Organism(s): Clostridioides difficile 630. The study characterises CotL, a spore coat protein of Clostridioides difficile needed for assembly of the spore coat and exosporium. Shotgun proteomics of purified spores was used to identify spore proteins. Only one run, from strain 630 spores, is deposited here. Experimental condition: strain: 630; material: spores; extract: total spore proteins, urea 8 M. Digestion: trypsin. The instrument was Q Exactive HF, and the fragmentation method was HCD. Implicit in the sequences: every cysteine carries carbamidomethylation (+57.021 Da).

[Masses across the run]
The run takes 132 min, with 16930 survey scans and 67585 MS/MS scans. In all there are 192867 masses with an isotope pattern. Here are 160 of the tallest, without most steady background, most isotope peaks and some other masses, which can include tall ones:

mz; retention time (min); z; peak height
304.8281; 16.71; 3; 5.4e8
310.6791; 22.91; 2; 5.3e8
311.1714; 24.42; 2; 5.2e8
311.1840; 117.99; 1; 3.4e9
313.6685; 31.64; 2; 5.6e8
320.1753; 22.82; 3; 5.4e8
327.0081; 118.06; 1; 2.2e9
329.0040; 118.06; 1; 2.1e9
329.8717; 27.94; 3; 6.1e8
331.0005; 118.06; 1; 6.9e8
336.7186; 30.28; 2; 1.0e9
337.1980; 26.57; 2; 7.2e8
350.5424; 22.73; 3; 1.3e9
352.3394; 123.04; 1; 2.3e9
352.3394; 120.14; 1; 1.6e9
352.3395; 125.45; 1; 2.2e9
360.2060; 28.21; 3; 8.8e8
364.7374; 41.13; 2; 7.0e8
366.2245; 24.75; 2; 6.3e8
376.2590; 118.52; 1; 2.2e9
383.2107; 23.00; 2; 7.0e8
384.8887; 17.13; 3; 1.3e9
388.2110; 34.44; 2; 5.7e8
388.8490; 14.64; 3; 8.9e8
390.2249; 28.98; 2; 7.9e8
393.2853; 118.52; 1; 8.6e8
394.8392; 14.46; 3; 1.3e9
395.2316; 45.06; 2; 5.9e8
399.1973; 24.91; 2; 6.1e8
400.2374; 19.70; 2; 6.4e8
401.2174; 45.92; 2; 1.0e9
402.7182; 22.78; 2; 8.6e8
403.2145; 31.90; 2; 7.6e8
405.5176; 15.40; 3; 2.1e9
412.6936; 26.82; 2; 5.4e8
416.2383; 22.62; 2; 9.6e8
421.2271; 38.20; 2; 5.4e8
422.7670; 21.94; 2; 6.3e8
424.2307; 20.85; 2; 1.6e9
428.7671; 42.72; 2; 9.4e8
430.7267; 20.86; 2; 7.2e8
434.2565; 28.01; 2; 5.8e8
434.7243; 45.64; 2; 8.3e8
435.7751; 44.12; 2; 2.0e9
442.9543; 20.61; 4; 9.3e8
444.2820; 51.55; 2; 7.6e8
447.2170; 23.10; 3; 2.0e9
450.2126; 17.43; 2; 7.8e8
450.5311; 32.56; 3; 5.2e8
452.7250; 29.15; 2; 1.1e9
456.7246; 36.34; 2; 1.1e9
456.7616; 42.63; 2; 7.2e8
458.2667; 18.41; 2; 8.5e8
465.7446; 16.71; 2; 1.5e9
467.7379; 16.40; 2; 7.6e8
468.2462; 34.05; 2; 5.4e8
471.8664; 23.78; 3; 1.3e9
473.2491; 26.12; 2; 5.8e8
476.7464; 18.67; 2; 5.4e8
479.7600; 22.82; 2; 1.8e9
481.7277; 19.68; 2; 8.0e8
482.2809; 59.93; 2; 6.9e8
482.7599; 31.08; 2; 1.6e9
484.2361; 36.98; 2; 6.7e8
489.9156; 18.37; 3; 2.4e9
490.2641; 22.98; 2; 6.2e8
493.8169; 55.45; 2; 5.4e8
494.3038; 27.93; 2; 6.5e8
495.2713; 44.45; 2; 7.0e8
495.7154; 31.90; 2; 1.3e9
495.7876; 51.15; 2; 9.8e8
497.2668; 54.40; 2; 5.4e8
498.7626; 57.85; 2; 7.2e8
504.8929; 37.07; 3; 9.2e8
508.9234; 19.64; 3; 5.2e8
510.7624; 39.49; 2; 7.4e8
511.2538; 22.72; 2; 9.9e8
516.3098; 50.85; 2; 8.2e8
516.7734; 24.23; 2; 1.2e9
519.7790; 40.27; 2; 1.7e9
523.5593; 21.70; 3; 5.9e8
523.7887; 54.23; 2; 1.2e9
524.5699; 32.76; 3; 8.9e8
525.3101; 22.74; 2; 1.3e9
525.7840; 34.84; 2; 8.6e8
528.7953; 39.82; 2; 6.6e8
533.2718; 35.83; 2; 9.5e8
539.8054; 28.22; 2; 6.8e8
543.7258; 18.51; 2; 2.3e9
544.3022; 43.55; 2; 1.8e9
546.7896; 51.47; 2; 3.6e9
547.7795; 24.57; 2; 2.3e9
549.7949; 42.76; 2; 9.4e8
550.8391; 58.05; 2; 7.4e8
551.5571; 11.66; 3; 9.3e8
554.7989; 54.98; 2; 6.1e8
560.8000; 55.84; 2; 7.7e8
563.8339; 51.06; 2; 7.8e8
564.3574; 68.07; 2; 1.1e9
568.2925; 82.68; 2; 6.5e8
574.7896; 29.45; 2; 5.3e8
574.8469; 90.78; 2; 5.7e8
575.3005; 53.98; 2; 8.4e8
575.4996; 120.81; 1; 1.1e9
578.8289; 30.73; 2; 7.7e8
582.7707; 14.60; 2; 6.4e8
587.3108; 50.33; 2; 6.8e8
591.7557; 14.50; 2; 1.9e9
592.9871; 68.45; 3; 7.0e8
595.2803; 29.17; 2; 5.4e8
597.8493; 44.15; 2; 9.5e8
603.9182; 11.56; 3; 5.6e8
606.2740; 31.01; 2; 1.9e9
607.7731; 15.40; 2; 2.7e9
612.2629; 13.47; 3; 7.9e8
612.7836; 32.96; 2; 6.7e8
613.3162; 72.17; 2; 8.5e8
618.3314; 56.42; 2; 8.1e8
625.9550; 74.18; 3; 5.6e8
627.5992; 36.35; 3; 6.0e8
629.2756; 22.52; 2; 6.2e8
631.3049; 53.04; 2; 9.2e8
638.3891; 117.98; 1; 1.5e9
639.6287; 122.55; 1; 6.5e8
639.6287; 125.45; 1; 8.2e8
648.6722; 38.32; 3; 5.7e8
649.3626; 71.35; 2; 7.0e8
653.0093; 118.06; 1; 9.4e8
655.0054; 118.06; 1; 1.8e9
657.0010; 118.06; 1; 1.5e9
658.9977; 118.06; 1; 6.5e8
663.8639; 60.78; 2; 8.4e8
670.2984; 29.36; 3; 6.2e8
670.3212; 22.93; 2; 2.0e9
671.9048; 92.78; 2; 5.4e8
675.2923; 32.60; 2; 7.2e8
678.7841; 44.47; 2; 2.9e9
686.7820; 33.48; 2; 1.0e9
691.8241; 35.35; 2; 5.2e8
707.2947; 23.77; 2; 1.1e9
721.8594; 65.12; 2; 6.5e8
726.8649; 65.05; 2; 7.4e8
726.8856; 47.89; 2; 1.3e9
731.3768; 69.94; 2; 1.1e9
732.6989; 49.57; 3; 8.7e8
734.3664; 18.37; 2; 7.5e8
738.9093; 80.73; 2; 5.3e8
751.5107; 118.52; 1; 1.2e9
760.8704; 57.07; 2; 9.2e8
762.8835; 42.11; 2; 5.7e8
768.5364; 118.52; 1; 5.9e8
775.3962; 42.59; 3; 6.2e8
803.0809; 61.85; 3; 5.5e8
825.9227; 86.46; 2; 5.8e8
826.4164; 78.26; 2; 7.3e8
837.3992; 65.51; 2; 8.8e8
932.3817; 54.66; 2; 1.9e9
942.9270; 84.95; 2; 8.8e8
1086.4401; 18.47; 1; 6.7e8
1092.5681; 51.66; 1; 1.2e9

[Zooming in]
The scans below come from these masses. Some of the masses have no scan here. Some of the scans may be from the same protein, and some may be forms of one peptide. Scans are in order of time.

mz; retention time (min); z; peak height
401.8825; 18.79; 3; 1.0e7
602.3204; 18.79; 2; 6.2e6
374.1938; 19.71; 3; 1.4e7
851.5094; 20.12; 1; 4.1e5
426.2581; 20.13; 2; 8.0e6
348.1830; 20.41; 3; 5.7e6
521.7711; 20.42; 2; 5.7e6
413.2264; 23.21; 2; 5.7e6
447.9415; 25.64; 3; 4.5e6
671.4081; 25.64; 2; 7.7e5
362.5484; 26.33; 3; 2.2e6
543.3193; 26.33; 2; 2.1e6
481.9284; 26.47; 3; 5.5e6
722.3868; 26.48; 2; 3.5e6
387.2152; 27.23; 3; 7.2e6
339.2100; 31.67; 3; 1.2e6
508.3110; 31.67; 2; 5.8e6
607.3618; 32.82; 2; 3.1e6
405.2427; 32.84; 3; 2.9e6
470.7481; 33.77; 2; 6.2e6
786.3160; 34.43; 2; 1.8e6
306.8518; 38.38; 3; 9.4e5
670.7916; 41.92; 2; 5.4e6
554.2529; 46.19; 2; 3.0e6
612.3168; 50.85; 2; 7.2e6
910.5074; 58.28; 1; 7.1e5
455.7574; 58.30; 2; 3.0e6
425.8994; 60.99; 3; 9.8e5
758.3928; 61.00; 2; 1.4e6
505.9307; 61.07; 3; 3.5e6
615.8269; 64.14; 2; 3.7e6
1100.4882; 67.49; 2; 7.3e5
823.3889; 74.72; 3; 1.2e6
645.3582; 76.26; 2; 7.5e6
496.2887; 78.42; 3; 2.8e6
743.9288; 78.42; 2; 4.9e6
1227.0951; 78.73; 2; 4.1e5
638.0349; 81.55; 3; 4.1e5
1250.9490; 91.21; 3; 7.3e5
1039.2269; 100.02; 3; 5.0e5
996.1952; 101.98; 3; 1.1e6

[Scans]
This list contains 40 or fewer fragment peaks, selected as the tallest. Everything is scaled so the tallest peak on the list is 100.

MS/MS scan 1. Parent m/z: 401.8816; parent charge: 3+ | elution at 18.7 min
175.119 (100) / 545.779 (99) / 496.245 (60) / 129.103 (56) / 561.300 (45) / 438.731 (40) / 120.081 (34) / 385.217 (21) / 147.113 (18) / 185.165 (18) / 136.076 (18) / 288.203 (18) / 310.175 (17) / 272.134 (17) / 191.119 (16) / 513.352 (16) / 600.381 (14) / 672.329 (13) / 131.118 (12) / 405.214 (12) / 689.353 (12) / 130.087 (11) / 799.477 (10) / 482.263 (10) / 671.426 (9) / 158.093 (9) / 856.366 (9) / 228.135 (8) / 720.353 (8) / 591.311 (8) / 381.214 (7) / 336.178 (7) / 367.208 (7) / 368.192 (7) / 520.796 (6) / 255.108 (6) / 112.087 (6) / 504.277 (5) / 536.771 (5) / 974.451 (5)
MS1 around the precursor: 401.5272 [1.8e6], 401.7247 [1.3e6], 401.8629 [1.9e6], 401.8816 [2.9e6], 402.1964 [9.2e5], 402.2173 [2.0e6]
Plausible peptides:
1. IVDRESVTER, confident, 99%
Annotated peaks:
112.09	immonium R-NH3
158.09	y1-NH3
175.12	y1
185.17	a2
272.13	DR internal
310.18	b3-H2O
405.21	y3
438.73	y7++
496.25	y8++
504.28	y4
536.77	y9-H2O++
545.78	y9++
591.31	y5
720.35	y6
974.45	y8-NH3

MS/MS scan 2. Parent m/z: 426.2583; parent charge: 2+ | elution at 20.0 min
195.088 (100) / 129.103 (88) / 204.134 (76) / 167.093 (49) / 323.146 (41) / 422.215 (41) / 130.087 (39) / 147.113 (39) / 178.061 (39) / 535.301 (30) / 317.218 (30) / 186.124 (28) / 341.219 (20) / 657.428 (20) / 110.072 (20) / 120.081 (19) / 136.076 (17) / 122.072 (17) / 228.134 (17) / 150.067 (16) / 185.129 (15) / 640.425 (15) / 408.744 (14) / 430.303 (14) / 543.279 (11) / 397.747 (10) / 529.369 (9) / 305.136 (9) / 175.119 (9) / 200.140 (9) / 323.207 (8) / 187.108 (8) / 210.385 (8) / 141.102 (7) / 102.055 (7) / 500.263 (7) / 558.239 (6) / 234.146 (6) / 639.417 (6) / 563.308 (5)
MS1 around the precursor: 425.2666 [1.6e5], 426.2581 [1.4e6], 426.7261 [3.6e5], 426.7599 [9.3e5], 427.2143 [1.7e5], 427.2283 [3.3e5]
Plausible peptides:
1. GHQVLIGK, confident, 99%
Annotated peaks:
110.07	immonium H
129.10	y1-H2O
130.09	y1-NH3
147.11	y1
167.09	a2
186.12	y2-H2O
187.11	y2-NH3
195.09	b2
200.14	QV-CO internal
204.13	y2
228.13	QV internal
305.14	b3-H2O
317.22	y3
323.15	b3
341.22	QVL internal
397.75	y7++
422.22	b4
430.30	y4
529.37	y5
535.30	b5
657.43	y6

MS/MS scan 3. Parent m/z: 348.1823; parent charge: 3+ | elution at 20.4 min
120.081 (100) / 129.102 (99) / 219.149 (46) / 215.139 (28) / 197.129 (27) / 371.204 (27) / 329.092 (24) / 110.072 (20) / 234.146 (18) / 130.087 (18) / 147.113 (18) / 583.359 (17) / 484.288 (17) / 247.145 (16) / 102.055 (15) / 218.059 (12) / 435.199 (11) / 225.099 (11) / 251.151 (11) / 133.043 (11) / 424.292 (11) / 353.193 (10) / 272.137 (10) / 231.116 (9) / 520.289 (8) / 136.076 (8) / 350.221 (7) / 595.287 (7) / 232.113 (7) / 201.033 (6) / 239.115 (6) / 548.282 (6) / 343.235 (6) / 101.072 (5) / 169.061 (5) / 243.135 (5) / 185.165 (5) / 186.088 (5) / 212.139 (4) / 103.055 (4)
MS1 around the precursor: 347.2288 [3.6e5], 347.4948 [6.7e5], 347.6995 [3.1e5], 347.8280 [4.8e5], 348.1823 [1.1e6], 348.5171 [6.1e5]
Plausible peptides:
1. LEGCVIHSK, confident, 99%
Annotated peaks:
102.06	immonium E
110.07	immonium H
129.10	y1-H2O
130.09	y1-NH3
133.04	immonium C(cam)
147.11	y1
215.14	a2
234.15	y2
243.14	b2
350.22	VIH internal
353.19	y3-H2O
371.20	y3
484.29	y4
583.36	y5

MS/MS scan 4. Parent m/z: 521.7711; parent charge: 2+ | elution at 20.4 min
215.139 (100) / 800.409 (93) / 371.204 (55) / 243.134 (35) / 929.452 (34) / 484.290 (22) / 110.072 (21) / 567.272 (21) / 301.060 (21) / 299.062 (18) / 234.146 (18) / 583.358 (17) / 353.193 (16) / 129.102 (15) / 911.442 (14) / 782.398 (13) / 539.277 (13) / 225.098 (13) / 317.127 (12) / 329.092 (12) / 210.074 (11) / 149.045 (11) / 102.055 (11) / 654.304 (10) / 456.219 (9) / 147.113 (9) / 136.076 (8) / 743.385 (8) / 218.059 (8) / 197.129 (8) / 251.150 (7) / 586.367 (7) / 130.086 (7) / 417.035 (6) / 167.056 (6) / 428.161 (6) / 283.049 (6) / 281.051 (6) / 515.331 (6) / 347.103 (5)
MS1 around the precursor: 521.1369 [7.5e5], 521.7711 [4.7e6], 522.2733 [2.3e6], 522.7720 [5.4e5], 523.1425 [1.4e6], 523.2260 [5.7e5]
Same neutral mass as scan 3, at another charge and at about the same time. Shared peaks include scan 3's b2, y1, y2, y3, y4 and y5.
Plausible peptides:
1. LEGCVIHSK, confident, 99%
Annotated peaks:
102.06	immonium E
110.07	immonium H
129.10	y1-H2O
130.09	y1-NH3
147.11	y1
215.14	a2
218.06	GC internal
225.10	HS internal
234.15	y2
243.13	b2
251.15	IH internal
317.13	GCV internal
329.09	EGC-H2O internal
347.10	EGC internal
353.19	y3-H2O
371.20	y3
484.29	y4
583.36	y5
743.39	y6
782.40	y7-H2O
800.41	y7
911.44	y8-H2O
929.45	y8

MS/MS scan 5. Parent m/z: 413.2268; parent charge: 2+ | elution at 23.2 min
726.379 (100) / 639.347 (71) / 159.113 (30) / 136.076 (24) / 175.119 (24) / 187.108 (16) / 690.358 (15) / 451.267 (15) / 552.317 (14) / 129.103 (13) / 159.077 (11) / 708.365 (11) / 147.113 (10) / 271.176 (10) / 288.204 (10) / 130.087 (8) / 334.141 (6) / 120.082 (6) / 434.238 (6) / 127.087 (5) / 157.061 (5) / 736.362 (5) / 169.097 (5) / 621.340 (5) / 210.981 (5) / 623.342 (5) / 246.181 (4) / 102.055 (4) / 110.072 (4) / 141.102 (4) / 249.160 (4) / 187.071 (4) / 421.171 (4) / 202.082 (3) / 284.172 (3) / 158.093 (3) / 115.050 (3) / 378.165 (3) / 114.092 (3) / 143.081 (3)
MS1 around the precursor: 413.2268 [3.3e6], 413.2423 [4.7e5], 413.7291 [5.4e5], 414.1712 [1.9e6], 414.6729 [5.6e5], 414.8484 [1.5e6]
Plausible peptides:
1. VSSTYIR, confident, 99%
Annotated peaks:
136.08	immonium Y
158.09	y1-NH3
159.11	a2
169.10	b2-H2O
175.12	y1
187.11	b2
271.18	y2-NH3
288.20	y2
434.24	y3-NH3
451.27	y3
552.32	y4
621.34	y5-H2O
639.35	y5
708.37	y6-H2O
726.38	y6

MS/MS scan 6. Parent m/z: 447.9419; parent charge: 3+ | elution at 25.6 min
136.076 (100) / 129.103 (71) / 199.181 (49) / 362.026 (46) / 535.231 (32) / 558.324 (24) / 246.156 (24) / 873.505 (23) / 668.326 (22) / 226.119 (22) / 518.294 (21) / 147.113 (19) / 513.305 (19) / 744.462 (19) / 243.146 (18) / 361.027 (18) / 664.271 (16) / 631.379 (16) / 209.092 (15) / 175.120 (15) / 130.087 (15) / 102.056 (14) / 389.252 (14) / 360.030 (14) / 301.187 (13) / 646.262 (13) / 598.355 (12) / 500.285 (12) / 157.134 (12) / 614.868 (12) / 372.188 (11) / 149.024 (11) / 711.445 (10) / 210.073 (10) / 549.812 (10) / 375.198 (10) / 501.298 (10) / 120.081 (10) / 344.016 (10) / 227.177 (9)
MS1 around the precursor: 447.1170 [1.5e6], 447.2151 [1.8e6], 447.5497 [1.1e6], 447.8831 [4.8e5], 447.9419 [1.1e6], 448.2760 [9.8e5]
Plausible peptides:
1. LINKELIENKK, confident, 99%
Annotated peaks:
102.06	immonium E
129.10	y1-H2O
130.09	y1-NH3
147.11	y1
199.18	a2
227.18	b2
372.19	NKE internal
389.25	y3
500.29	y4-H2O
501.30	y8++
518.29	y4
549.81	y9-NH3++
558.32	y9++
598.36	b5
614.87	y10++
631.38	y5
711.45	b6
744.46	y6
873.51	y7

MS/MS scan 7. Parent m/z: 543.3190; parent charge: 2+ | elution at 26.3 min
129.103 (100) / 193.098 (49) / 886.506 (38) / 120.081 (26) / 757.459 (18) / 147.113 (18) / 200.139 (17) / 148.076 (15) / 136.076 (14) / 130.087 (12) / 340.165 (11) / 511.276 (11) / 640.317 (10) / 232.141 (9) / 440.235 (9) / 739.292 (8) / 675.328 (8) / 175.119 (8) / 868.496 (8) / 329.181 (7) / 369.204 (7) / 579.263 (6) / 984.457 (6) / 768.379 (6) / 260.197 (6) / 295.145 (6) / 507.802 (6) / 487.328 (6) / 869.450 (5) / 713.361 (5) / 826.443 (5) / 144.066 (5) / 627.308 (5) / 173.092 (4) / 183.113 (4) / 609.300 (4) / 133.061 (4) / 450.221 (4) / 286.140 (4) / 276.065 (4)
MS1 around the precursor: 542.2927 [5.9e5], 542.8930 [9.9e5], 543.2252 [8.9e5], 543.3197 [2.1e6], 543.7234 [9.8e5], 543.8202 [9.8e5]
Plausible peptides:
1. AKEGNVNLLK, confident, 99%
Annotated peaks:
129.10	y1-H2O
130.09	y1-NH3
147.11	y1
183.11	b2-NH3
200.14	b2
260.20	y2
329.18	b3
487.33	y4
507.80	y9++
713.36	b7
757.46	y7
826.44	b8
868.50	y8-H2O
886.51	y8

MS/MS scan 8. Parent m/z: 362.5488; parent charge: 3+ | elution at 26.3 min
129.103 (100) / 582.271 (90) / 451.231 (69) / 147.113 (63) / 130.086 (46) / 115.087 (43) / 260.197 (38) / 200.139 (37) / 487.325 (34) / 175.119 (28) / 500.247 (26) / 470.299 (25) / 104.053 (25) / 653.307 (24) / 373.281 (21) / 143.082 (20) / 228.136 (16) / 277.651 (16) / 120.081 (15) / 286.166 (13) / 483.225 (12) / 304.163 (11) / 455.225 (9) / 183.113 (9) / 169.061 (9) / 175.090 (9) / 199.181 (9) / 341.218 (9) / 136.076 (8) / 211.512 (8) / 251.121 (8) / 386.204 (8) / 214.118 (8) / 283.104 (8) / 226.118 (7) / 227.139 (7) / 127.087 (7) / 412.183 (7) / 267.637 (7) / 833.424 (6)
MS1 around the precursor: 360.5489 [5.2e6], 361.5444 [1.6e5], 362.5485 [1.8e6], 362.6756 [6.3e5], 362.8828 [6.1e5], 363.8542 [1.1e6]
The same neutral mass as scan 7, in a different charge state and at about the same time. Recurring here: scan 7's b2, y1, y2 and y4.
Plausible peptides:
1. AKEGNVNLLK, confident, 99%
Annotated peaks:
129.10	y1-H2O
130.09	y1-NH3
147.11	y1
183.11	b2-NH3
200.14	b2
260.20	y2
341.22	NLL internal
373.28	y3
386.20	b4
470.30	y4-NH3
483.23	b5-NH3
487.33	y4
500.25	b5

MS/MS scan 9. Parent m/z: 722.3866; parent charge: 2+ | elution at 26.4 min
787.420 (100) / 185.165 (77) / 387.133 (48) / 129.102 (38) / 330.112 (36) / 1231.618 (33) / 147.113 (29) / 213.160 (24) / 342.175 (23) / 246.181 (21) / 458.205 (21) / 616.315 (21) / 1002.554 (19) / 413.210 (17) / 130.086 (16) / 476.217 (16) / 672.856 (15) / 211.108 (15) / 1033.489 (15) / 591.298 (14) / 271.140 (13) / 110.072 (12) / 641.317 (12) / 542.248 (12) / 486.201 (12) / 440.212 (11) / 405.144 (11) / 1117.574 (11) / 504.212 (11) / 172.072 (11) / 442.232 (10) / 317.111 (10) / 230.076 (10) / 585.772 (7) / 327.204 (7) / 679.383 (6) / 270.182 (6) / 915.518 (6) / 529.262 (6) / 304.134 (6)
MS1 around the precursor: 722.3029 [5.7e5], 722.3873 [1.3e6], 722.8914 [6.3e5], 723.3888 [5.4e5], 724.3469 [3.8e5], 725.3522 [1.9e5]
Plausible peptides:
1. VINDSKPVTDEVK, confident, 99%
Annotated peaks:
129.10	y1-H2O
130.09	y1-NH3
147.11	y1
185.17	a2
213.16	b2
230.08	ND internal
246.18	y2
317.11	NDS internal
327.20	b3
442.23	b4
529.26	b5
542.25	PVTDE internal
591.30	y5
616.32	y11++
641.32	PVTDEV internal
672.86	y12++
787.42	y7
915.52	y8
1002.55	y9
1117.57	y10
1231.62	y11

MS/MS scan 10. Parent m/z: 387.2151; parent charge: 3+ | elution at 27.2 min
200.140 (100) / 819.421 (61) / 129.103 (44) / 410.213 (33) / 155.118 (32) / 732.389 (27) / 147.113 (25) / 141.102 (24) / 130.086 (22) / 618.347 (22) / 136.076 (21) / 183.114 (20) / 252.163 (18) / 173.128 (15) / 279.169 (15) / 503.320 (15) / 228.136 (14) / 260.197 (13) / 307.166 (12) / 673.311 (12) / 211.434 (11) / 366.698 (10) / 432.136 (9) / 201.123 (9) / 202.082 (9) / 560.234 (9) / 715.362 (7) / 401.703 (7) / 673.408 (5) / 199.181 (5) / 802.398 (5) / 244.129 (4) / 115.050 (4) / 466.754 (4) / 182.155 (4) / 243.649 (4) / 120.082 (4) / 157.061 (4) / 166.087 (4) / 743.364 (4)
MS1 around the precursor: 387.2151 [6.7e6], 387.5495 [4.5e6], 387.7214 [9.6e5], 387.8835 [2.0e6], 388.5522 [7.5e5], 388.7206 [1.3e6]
Plausible peptides:
1. NIISNDDKIK, confident, 99%
Annotated peaks:
129.10	y1-H2O
130.09	y1-NH3
147.11	y1
173.13	IS-CO internal
183.11	IS-H2O internal
200.14	a2
201.12	IS internal
202.08	SN internal
228.14	b2
243.65	y4-NH3++
244.13	DK internal
252.16	y4++
260.20	y2
366.70	y6++
401.70	y7-NH3++
410.21	y7++
432.14	SNDD internal
466.75	y8++
503.32	y4
618.35	y5
715.36	y6-NH3
732.39	y6
802.40	y7-NH3
819.42	y7

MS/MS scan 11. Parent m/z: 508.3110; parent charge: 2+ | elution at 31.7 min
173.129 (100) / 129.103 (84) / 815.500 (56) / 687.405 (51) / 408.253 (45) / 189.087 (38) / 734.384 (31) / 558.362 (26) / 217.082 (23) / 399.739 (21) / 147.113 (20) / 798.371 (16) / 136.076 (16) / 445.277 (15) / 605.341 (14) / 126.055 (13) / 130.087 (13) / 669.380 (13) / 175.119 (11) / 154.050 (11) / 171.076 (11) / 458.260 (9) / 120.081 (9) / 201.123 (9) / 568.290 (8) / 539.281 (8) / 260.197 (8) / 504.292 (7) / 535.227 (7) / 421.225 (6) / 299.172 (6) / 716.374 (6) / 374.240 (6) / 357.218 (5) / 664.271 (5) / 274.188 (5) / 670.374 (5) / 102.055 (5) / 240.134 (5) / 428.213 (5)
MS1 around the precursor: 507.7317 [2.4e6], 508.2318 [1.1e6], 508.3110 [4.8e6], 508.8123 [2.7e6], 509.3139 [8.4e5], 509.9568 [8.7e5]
Plausible peptides:
1. SIKEIANIK, confident, 99%
Annotated peaks:
102.06	immonium E
129.10	y1-H2O
130.09	y1-NH3
147.11	y1
173.13	a2
201.12	b2
260.20	y2
299.17	IAN internal
374.24	y3
399.74	y7-NH3++
408.25	y7++
428.21	EIAN internal
445.28	y4
458.26	b4
558.36	y5
670.37	y6-NH3
687.41	y6
815.50	y7

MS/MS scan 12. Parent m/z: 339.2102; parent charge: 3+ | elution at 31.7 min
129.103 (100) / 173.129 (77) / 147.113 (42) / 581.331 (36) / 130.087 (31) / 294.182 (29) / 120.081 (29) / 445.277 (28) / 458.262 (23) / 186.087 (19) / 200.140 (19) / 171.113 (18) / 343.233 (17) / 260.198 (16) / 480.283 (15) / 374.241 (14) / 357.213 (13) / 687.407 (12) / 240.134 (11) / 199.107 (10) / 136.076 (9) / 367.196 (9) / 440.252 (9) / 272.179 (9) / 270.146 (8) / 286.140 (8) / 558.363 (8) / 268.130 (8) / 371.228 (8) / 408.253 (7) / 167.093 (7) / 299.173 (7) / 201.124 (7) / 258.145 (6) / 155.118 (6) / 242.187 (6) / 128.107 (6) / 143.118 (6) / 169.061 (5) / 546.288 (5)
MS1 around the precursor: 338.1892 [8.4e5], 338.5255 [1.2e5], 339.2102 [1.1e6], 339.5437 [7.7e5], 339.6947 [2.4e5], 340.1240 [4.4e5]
Same neutral mass as scan 11, in a different charge state and at about the same time. Shared peaks include scan 11's b4, y1, y2, y3, y4, y5, y6 and y7++.
Plausible peptides:
1. SIKEIANIK, confident, 99%
Annotated peaks:
129.10	y1-H2O
130.09	y1-NH3
147.11	y1
173.13	a2
186.09	AN internal
201.12	b2
240.13	KE-H2O internal
242.19	y2-H2O
258.15	KE internal
260.20	y2
299.17	IAN internal
357.21	y3-NH3
371.23	IKE internal
374.24	y3
408.25	y7++
440.25	b4-H2O
445.28	y4
458.26	b4
558.36	y5
687.41	y6

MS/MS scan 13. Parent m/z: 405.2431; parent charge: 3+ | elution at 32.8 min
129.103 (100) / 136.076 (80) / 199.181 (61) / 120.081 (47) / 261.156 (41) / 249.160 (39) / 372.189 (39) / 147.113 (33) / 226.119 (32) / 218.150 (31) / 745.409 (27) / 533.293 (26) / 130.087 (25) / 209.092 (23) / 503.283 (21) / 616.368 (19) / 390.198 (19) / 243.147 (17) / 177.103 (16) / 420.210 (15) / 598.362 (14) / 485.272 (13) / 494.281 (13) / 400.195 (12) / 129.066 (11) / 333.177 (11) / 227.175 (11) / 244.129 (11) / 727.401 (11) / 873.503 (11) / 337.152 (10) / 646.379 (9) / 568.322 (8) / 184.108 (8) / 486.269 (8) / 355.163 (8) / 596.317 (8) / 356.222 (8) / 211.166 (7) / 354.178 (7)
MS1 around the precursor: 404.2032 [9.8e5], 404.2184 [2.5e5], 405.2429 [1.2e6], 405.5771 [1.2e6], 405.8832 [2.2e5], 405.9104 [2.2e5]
Against scan 6, the neutral mass is about 128.10 Da lighter. Recurring here: scan 6's b2, b5 and y1. Moved by the same mass: scan 6's y3 to 261.16 (y2 here), y4 to 390.20 (y3 here), y5 to 503.28 (y4 here), y6 to 616.37 (y5 here), y7 to 745.41 (y6 here).
Plausible peptides:
1. LINKELIENK, confident, 99%
Annotated peaks:
129.10	y1-H2O
130.09	y1-NH3
147.11	y1
199.18	a2
227.18	b2
243.15	y2-H2O
244.13	y2-NH3
261.16	y2
356.22	b6++
372.19	y3-H2O
390.20	y3
485.27	y4-H2O
494.28	y8++
503.28	y4
598.36	b5
616.37	y5
727.40	y6-H2O
745.41	y6
873.50	y7

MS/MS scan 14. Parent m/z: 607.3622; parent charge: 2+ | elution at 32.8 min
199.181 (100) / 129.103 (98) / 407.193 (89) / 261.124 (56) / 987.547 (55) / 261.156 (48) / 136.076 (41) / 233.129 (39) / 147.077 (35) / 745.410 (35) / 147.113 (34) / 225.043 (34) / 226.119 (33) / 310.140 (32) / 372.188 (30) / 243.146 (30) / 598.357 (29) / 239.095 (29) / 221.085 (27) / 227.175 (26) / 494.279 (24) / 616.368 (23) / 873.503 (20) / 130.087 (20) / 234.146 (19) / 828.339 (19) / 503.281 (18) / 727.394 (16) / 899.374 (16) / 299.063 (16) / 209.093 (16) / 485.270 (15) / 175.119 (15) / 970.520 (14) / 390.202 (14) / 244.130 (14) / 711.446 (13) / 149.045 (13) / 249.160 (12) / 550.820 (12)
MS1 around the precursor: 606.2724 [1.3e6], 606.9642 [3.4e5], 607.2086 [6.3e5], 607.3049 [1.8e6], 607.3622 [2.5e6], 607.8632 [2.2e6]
Same neutral mass as scan 13, in a different charge state and at about the same time. Recurring here: scan 13's y1, y2, y3, y4, y5, y6, y7 and y8++.
Plausible peptides:
1. LINKELIENK, confident, 99%
Annotated peaks:
129.10	y1-H2O
130.09	y1-NH3
147.11	y1
199.18	a2
227.18	b2
243.15	y2-H2O
244.13	y2-NH3
261.16	y2
372.19	y3-H2O
390.20	y3
485.27	y4-H2O
494.28	y8++
503.28	y4
550.82	y9++
598.36	b5
616.37	y5
711.45	b6
727.39	y6-H2O
745.41	y6
873.50	y7
970.52	y8-NH3
987.55	y8

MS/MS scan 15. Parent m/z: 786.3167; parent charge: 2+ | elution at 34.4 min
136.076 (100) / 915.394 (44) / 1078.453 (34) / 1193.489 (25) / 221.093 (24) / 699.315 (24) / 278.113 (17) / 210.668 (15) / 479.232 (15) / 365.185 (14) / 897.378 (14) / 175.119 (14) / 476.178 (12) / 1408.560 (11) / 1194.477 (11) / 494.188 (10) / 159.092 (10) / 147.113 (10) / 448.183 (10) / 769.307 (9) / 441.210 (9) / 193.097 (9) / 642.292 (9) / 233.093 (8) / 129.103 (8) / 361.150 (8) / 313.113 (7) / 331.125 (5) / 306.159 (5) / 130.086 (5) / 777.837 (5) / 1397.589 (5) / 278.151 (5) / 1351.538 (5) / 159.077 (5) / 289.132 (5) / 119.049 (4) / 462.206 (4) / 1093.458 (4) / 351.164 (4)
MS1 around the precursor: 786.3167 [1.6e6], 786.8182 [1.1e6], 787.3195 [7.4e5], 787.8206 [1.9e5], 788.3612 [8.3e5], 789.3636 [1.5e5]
Plausible peptides:
1. YGGTDYESGYNSMK, confident, 99%
Annotated peaks:
129.10	y1-H2O
130.09	y1-NH3
136.08	immonium Y
147.11	y1
159.08	GT internal
193.10	a2
221.09	b2
278.11	b3
278.15	y2
331.13	GGTD internal
361.15	b4-H2O
365.19	y3
462.21	y4-NH3
476.18	b5-H2O
479.23	y4
494.19	b5
642.29	y5
699.32	y6
769.31	y7-NH3
897.38	y8-H2O
915.39	y8
1078.45	y9
1193.49	y10
1351.54	y12
1408.56	y13

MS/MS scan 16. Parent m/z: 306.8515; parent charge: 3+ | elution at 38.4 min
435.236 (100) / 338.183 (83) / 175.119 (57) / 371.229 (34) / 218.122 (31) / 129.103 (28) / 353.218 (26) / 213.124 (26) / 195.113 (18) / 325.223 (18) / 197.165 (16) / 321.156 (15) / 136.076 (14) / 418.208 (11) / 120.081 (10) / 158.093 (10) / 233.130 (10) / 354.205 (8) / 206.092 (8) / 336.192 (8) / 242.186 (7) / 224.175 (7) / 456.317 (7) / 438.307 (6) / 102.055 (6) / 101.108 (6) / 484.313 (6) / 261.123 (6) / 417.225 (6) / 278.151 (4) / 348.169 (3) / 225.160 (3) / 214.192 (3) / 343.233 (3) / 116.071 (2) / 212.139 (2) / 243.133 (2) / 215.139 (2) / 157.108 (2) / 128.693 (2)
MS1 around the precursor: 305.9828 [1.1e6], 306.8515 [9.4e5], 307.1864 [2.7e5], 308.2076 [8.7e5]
Plausible peptides:
1. KIELPYR, confident, 99%
Annotated peaks:
101.11	a1
102.06	immonium E
136.08	immonium Y
157.11	y1-H2O
158.09	y1-NH3
175.12	y1
214.19	a2
215.14	IE-CO internal
218.12	y3++
224.18	b2-H2O
225.16	b2-NH3
233.13	PY-CO internal
242.19	b2
243.13	IE internal
261.12	PY internal
321.16	y2-NH3
338.18	y2
343.23	a3
353.22	b3-H2O
354.21	b3-NH3
371.23	b3
417.23	y3-H2O
418.21	y3-NH3
435.24	y3
456.32	a4
484.31	b4

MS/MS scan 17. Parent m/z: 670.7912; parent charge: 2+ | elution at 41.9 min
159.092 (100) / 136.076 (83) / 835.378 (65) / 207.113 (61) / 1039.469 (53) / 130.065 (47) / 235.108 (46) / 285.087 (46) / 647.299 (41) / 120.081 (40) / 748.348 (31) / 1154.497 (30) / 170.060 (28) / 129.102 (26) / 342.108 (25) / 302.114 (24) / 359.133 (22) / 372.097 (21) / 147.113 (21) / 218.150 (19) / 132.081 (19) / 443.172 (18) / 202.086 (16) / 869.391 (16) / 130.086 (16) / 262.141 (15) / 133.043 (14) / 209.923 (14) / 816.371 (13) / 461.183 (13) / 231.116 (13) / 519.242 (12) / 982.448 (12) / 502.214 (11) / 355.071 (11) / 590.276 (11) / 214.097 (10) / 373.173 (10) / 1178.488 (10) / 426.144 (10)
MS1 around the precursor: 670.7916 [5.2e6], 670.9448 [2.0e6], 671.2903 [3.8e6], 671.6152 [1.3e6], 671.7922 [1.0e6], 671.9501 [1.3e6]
Plausible peptides:
1. WDGFSTGAQEDK, likely, 75%
Annotated peaks:
120.08	immonium F
129.10	y1-H2O
130.09	y1-NH3
147.11	y1
159.09	immonium W
207.11	FS-CO internal
235.11	FS internal
262.14	y2
302.11	b2
359.13	b3
373.17	y3-H2O
502.21	y4-NH3
519.24	y4
590.28	y5
647.30	y6
748.35	y7
835.38	y8
982.45	y9
1039.47	y10
1154.50	y11

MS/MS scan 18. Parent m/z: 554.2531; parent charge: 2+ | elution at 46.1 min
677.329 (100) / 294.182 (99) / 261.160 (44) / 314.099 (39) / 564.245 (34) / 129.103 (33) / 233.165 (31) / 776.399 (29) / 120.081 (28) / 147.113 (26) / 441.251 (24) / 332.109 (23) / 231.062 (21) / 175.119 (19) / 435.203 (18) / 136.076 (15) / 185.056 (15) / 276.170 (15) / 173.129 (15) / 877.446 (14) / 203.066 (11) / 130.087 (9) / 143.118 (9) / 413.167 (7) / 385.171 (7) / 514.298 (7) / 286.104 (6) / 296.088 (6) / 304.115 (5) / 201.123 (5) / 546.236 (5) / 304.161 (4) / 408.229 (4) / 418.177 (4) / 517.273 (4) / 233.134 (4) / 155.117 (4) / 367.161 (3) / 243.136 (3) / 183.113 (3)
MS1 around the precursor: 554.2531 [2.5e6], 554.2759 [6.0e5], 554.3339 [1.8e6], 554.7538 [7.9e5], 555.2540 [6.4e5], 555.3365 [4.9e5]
Plausible peptides:
1. DDTVLEMER, confident, 99%
Annotated peaks:
173.13	TV-CO internal
175.12	y1
183.11	TV-H2O internal
201.12	TV internal
203.07	a2
231.06	b2
243.14	LE internal
304.12	a3
304.16	y2
314.10	b3-H2O
332.11	b3
413.17	b4-H2O
418.18	y3-NH3
435.20	y3
546.24	y4-H2O
564.25	y4
677.33	y5
776.40	y6
877.45	y7

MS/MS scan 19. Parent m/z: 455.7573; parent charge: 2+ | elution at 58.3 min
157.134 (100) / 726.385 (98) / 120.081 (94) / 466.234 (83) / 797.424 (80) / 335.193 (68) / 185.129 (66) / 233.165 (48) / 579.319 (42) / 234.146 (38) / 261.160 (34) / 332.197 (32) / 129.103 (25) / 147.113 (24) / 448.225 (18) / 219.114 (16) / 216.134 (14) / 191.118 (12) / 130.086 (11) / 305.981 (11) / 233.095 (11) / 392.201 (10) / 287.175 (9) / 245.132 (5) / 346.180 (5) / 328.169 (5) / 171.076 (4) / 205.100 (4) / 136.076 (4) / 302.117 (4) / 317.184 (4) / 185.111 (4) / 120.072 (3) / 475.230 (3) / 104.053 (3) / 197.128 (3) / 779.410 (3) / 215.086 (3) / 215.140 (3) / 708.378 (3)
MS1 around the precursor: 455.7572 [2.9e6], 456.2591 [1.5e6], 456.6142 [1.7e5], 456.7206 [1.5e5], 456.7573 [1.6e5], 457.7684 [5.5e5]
Plausible peptides:
1. IAFIMTSK, confident, 99%
Annotated peaks:
104.05	immonium M
120.08	immonium F
129.10	y1-H2O
130.09	y1-NH3
147.11	y1
157.13	a2
185.13	b2
191.12	AF-CO internal
205.10	MT-CO internal
215.09	MT-H2O internal
216.13	y2-H2O
219.11	AF internal
233.10	MT internal
233.17	FI-CO internal
234.15	y2
245.13	IM internal
261.16	FI internal
317.18	y3-H2O
328.17	IMT-H2O internal
332.20	b3
335.19	y3
346.18	IMT internal
392.20	FIM internal
448.23	y4-H2O
466.23	y4
579.32	y5
708.38	y6-H2O
726.39	y6
779.41	y7-H2O
797.42	y7

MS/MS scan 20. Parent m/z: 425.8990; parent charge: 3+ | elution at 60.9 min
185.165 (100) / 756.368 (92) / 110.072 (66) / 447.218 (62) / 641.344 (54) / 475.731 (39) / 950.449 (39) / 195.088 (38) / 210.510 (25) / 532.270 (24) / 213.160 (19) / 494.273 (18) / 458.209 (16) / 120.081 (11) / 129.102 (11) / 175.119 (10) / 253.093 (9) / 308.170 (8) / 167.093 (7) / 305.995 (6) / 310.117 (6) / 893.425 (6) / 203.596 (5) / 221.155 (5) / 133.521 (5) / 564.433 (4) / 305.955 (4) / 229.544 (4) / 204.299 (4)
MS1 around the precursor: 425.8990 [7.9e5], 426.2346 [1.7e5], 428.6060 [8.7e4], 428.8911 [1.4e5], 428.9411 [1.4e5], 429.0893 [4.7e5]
Plausible peptides:
1. IVIGHDFTFAR, confident, 99%
Annotated peaks:
110.07	immonium H
120.08	immonium F
167.09	GH-CO internal
175.12	y1
185.17	a2
195.09	GH internal
213.16	b2
253.09	HD internal
308.17	IGH internal
310.12	GHD internal
447.22	y7++
475.73	y8++
494.27	y4
532.27	y9++
641.34	y5
756.37	y6
893.43	y7
950.45	y8

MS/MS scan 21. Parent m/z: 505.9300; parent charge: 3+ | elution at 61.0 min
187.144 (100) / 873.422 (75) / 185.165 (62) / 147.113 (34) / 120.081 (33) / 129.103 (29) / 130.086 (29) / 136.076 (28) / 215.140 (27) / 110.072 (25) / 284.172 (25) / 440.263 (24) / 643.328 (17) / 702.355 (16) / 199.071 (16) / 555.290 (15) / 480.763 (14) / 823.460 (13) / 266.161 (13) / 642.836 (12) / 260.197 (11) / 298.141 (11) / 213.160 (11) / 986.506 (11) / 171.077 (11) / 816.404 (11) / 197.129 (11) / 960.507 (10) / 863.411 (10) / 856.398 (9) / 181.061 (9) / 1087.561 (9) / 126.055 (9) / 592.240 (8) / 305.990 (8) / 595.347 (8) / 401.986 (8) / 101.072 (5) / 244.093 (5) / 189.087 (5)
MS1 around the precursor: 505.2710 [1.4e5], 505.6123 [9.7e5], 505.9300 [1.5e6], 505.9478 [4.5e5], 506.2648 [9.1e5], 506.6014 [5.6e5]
Plausible peptides:
1. ESVITIGNFDGVHK, confident, 99%
Annotated peaks:
110.07	immonium H
120.08	immonium F
129.10	y1-H2O
130.09	y1-NH3
147.11	y1
185.17	VI-CO internal
187.14	IT-CO internal
189.09	a2
197.13	IT-H2O internal
199.07	b2-H2O
213.16	VI internal
215.14	IT internal
266.16	y2-H2O
284.17	y2
298.14	b3-H2O
440.26	y4
555.29	y5
702.36	y6
816.40	y7
856.40	y8-NH3
873.42	y8
986.51	y9
1087.56	y10

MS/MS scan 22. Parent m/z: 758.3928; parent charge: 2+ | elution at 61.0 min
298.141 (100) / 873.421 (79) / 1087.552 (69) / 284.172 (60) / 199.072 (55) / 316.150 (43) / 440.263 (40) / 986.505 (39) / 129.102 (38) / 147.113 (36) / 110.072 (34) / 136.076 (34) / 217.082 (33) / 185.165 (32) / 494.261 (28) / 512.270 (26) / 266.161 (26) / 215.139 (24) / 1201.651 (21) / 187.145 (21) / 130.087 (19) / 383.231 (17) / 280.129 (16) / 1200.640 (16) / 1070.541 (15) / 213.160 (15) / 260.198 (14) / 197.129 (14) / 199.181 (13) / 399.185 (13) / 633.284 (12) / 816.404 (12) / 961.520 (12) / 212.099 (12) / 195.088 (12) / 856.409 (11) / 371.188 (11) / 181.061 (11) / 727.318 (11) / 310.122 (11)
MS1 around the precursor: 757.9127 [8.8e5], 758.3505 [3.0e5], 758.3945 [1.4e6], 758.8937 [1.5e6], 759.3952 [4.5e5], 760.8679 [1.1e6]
Same neutral mass as scan 21, at another charge and at about the same time. The peaks in common include scan 21's y1, y2, y4, y7, y8, y9 and y10.
Plausible peptides:
1. ESVITIGNFDGVHK, confident, 99%
Annotated peaks:
110.07	immonium H
129.10	y1-H2O
130.09	y1-NH3
147.11	y1
185.17	VI-CO internal
187.15	IT-CO internal
197.13	IT-H2O internal
199.07	b2-H2O
213.16	VI internal
215.14	IT internal
217.08	b2
266.16	y2-H2O
284.17	y2
298.14	b3-H2O
316.15	b3
440.26	y4
512.27	b5-H2O
816.40	y7
873.42	y8
986.51	y9
1087.55	y10
1200.64	y11
1201.65	y11 13C

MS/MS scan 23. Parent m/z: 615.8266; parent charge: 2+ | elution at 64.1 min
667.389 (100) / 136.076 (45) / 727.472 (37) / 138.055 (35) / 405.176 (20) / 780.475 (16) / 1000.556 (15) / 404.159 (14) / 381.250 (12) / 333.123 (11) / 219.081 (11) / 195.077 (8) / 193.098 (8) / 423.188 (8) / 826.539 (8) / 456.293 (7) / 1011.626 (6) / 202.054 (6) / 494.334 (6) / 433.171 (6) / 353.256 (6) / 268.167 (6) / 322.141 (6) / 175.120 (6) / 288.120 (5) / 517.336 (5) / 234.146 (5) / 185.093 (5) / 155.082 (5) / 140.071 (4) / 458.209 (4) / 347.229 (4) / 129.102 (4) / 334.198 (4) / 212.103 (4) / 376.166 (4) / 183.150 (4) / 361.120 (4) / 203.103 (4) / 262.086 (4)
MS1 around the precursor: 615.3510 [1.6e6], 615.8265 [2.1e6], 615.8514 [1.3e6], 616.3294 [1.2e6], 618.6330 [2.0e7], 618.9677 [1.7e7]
Plausible peptides:
1. ETGYIPNPLAR, confident, 99%
Annotated peaks:
136.08	immonium Y
175.12	y1
203.10	a2
212.10	PN internal
288.12	b3
322.14	TGY internal
334.20	y6++
433.17	b4-H2O
456.29	y4
667.39	y6
780.48	y7
1000.56	y9
Probably co-isolated: AM(+15.99)NAVPIGLISK, charge 2, m/z 615.35; its peaks: b2 219.08, y2 234.15, b3 333.12, y3 347.23, b4 404.16, y5 517.34, y7 727.47, y8 826.54, y10 1011.63

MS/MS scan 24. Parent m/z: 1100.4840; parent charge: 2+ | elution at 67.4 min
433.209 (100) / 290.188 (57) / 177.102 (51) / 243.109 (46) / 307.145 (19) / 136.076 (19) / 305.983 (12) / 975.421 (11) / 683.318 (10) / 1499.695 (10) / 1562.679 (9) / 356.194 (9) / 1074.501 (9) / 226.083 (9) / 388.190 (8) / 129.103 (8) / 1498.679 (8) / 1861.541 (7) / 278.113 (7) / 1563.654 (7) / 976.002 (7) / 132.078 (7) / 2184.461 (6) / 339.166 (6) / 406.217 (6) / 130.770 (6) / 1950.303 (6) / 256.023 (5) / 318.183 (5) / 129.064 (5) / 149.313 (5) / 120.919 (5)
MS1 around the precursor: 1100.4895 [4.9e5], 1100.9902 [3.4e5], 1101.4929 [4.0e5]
Plausible peptides:
1. NQLYNDTNYVYENYVCK, probable, 90%
Annotated peaks:
129.10	y1-H2O
136.08	immonium Y
226.08	b2-NH3
243.11	b2
307.15	y2
339.17	b3-NH3
356.19	b3
406.22	y3
683.32	y5
975.42	y7
1074.50	y8

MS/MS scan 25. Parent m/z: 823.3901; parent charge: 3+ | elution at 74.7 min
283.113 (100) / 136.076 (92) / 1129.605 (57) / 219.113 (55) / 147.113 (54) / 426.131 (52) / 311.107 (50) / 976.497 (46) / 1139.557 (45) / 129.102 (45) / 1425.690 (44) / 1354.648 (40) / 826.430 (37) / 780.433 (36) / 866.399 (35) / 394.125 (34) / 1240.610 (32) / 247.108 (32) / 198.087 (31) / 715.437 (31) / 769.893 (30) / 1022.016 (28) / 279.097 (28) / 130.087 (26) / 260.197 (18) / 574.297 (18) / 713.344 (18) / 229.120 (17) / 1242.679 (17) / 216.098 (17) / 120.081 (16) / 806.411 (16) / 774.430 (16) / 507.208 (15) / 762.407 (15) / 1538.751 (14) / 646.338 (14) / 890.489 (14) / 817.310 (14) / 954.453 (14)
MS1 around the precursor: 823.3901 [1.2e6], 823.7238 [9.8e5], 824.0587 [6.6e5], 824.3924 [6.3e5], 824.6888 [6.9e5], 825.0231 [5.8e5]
Plausible peptides:
1. M(+15.99)YDYDILLANTYSDKEQELK, confident, 99%
Annotated peaks:
129.10	y1-H2O
130.09	y1-NH3
136.08	immonium Y
147.11	y1
198.09	NT-H2O internal
216.10	NT internal
229.12	DI internal
247.11	b2-CH4SO
260.20	y2
279.10	YD internal
283.11	a2
311.11	b2
394.13	DYD internal
426.13	b3
507.21	DYDI internal
646.34	y5
713.34	y12++
769.89	y13++
774.43	y6
817.31	b6
826.43	y14++
976.50	y8
1022.02	y17++
1139.56	y9
1240.61	y10
1354.65	y11
1425.69	y12
1538.75	y13

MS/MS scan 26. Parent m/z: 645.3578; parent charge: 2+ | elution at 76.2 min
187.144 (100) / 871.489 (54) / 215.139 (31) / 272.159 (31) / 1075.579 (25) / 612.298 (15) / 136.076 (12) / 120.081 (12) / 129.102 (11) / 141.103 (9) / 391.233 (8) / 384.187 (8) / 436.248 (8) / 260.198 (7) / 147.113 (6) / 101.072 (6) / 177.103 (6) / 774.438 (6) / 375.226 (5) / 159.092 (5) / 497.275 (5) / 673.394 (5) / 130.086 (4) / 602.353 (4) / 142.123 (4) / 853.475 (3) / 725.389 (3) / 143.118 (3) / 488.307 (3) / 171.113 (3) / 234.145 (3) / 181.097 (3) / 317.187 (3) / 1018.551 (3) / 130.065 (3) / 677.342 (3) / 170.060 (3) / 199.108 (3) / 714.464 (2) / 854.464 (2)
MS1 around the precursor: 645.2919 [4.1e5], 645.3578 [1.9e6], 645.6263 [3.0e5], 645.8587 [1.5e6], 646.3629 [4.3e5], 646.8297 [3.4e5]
Plausible peptides:
1. TIGFPTANIDLK, confident, 99%
Annotated peaks:
120.08	immonium F
129.10	y1-H2O
130.09	y1-NH3
143.12	IG-CO internal
147.11	y1
171.11	IG internal
181.10	PT-H2O internal
187.14	a2
199.11	PT internal
215.14	b2
260.20	y2
272.16	b3
375.23	y3
384.19	PTAN internal
436.25	y8++
488.31	y4
497.28	PTANI internal
602.35	y5
612.30	PTANID internal
673.39	y6
774.44	y7
853.48	y8-H2O
854.46	y8-NH3
871.49	y8
1018.55	y9
1075.58	y10

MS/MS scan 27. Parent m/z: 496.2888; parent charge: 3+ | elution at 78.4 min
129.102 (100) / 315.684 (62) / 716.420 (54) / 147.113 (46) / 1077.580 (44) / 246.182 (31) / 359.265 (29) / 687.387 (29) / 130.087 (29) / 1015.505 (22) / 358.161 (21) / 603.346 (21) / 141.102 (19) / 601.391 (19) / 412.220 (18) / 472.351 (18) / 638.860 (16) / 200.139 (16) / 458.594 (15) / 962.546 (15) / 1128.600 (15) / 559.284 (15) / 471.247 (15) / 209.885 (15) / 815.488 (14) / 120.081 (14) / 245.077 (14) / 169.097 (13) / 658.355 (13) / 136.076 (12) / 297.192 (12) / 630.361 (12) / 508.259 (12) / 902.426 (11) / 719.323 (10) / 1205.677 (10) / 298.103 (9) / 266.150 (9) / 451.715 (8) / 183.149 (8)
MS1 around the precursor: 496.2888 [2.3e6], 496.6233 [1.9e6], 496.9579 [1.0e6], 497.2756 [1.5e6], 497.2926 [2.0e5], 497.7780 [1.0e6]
Plausible peptides:
1. IPAKDFVDEILVK, confident, 99%
Annotated peaks:
120.08	immonium F
129.10	y1-H2O
130.09	y1-NH3
141.10	PA-CO internal
147.11	y1
169.10	PA internal
183.15	a2
200.14	AK internal
245.08	DE internal
246.18	y2
297.19	PAK internal
358.16	DEI internal
359.27	y3
412.22	PAKD internal
458.59	y12+++
471.25	DEIL internal
472.35	y4
508.26	b9++
559.28	PAKDF internal
601.39	y5
603.35	y10++
638.86	y11++
658.36	PAKDFV internal
687.39	y12++
716.42	y6
815.49	y7
962.55	y8
1015.51	b9
1077.58	y9
1128.60	b10
1205.68	y10

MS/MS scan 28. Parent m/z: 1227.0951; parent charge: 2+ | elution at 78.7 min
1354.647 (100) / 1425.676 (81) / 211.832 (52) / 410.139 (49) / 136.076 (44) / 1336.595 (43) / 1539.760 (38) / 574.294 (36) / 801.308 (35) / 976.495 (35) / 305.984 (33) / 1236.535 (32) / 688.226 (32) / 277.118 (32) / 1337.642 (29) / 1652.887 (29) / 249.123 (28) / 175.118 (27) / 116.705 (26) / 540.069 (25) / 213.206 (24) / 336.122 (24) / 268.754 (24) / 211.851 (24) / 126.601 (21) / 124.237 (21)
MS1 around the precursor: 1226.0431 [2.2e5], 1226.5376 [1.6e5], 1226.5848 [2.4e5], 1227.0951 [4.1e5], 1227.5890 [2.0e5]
Plausible peptides:
1. MYDYDILLANTYSDKEQELK picked at isotope +1, probable, 90%
Annotated peaks:
136.08	immonium Y
410.14	b3
688.23	b5
801.31	b6
976.50	y8
1337.64	y11-NH3
1354.65	y11
1425.68	y12

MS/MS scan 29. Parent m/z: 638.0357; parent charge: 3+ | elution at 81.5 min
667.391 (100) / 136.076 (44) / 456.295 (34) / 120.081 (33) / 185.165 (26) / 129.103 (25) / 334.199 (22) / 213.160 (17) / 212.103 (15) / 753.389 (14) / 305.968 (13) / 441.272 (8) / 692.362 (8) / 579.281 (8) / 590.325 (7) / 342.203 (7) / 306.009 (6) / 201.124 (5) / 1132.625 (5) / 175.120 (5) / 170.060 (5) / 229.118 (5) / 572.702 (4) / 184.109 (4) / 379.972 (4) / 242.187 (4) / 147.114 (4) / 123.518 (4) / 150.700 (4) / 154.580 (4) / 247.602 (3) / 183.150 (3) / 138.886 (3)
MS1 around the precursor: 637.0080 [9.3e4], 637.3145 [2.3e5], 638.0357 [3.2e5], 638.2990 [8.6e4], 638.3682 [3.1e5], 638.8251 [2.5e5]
Relative to scan 23, the neutral mass is about 681.45 Da heavier. The peaks in common include scan 23's y1, y4, y6 and y6++.
Plausible peptides:
1. VLEVIKETGYIPNPLAR, probable, 90%
Annotated peaks:
136.08	immonium Y
175.12	y1
184.11	PN-CO internal
185.17	a2
201.12	EV-CO internal
212.10	PN internal
213.16	b2
229.12	EV internal
242.19	IK internal
334.20	y6++
342.20	b3
441.27	b4
456.30	y4
667.39	y6
1132.63	b10

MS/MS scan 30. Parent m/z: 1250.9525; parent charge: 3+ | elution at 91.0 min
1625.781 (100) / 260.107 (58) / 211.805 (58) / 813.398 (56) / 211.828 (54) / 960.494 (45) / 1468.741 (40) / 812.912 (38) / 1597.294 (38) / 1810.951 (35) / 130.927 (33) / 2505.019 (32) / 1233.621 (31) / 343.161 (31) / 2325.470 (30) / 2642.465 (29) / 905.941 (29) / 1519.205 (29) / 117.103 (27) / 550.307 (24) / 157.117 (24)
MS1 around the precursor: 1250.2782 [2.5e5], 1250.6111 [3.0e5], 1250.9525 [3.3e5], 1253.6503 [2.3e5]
Plausible peptides: no reliable match

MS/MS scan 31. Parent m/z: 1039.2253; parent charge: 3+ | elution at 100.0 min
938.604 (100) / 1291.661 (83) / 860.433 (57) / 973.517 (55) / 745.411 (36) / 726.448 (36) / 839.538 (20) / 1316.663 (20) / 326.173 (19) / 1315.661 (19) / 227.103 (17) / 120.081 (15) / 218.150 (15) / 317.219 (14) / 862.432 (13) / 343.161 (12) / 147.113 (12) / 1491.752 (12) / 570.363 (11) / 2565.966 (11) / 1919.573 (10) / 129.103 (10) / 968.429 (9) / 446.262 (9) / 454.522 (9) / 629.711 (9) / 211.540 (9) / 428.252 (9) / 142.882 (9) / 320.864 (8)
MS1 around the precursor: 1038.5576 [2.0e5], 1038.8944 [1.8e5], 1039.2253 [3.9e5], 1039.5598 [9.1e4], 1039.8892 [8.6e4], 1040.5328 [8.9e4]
Plausible peptides:
1. KSQLIGVIVPEVSDSFVNEVLN(+0.98)GIEEVAK picked at isotope +2, probable, 90%
Annotated peaks:
120.08	immonium F
129.10	y1-H2O
147.11	y1
218.15	y2
227.10	PE internal
317.22	y3
326.17	VPE internal
343.16	VNE internal
428.25	y4-H2O
446.26	y4
570.36	b5
726.45	b7
745.41	y7
839.54	b8
860.43	y8
938.60	b9
973.52	y9
1315.66	y12
1316.66	y12 13C

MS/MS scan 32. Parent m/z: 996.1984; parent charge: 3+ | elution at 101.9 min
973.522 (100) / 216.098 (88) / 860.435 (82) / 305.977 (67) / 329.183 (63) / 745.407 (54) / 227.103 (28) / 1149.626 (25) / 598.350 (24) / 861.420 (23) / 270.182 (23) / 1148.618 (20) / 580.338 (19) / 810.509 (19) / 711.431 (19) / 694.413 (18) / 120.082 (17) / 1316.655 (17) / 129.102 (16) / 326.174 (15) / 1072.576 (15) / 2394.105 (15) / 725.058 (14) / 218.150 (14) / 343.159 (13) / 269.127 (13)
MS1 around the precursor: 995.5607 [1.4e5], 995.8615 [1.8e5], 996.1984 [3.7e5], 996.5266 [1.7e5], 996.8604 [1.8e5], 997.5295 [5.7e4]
Plausible peptides:
1. SQLIGVIVPEVSDSFVNEVLN(+0.98)GIEEVAK picked at isotope +1, probable, 90%
Annotated peaks:
120.08	immonium F
129.10	y1-H2O
216.10	b2
218.15	y2
227.10	PE internal
270.18	IGV internal
329.18	b3
343.16	VNE internal
580.34	b6-H2O
598.35	b6
694.41	b7-NH3
711.43	b7
745.41	y7
810.51	b8
860.44	y8
973.52	y9
1072.58	y10

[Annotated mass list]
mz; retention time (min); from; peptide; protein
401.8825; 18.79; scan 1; IVDRESVTER; ccpA
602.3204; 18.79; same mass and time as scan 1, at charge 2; IVDRESVTER; ccpA
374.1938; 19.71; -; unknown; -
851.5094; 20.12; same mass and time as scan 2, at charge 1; GHQVLIGK; ribC
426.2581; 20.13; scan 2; GHQVLIGK; ribC
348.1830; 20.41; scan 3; LEGCVIHSK; ribC
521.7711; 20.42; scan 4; LEGCVIHSK; ribC
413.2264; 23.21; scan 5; VSSTYIR; ribC
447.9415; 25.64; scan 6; LINKELIENKK; ccpA
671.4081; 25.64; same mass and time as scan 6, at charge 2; LINKELIENKK; ccpA
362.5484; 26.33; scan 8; AKEGNVNLLK; ribC
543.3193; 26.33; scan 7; AKEGNVNLLK; ribC
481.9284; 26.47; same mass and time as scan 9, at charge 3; VINDSKPVTDEVK; ccpA
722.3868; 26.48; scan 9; VINDSKPVTDEVK; ccpA
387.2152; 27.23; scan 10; NIISNDDKIK; ribC
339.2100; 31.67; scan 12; SIKEIANIK; ribC
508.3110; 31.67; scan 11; SIKEIANIK; ribC
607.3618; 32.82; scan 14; LINKELIENK; ccpA
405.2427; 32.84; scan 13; LINKELIENK; ccpA
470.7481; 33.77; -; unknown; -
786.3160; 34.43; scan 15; YGGTDYESGYNSMK; ccpA
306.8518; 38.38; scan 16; KIELPYR; ccpA
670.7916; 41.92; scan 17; WDGFSTGAQEDK (uncertain); -
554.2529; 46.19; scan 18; DDTVLEMER; ccpA
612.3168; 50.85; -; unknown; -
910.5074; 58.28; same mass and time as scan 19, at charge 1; IAFIMTSK; ccpA
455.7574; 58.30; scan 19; IAFIMTSK; ccpA
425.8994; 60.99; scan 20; IVIGHDFTFAR; ribC
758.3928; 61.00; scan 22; ESVITIGNFDGVHK; ribC
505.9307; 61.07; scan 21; ESVITIGNFDGVHK; ribC
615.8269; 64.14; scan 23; ETGYIPNPLAR; ccpA
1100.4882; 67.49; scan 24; NQLYNDTNYVYENYVCK; ribC
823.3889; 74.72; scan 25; M(+15.99)YDYDILLANTYSDKEQELK; ccpA
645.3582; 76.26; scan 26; TIGFPTANIDLK; ribC
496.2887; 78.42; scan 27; IPAKDFVDEILVK; ribC
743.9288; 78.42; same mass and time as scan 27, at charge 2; IPAKDFVDEILVK; ribC
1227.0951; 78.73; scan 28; MYDYDILLANTYSDKEQELK picked at isotope +1; ccpA
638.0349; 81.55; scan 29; VLEVIKETGYIPNPLAR; ccpA
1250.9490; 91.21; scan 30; unknown; -
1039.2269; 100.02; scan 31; KSQLIGVIVPEVSDSFVNEVLN(+0.98)GIEEVAK picked at isotope +2; ccpA
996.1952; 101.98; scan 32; SQLIGVIVPEVSDSFVNEVLN(+0.98)GIEEVAK picked at isotope +1; ccpA

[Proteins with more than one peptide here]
- Scans 1, 6, 9, 13, 14, 15, 16, 18, 19, 23, 25, 28, 29, 31 and 32: 13 peptides of Transcriptional regulator, LacI family (ccpA, Q18AR8). These scans cover residues 24-36, 39-55, 61-109, 182-198, 220-233 and 310-336 of its 338 residues.
- Scans 2, 3, 4, 5, 7, 8, 10, 11, 12, 20, 21, 22, 24, 26 and 27: 11 peptides of Riboflavin biosynthesis protein (ribC, Q18BI2). These scans cover residues 6-36, 68-77, 99-111, 118-138, 161-167, 188-196, 201-212 and 291-307 of its 309 residues.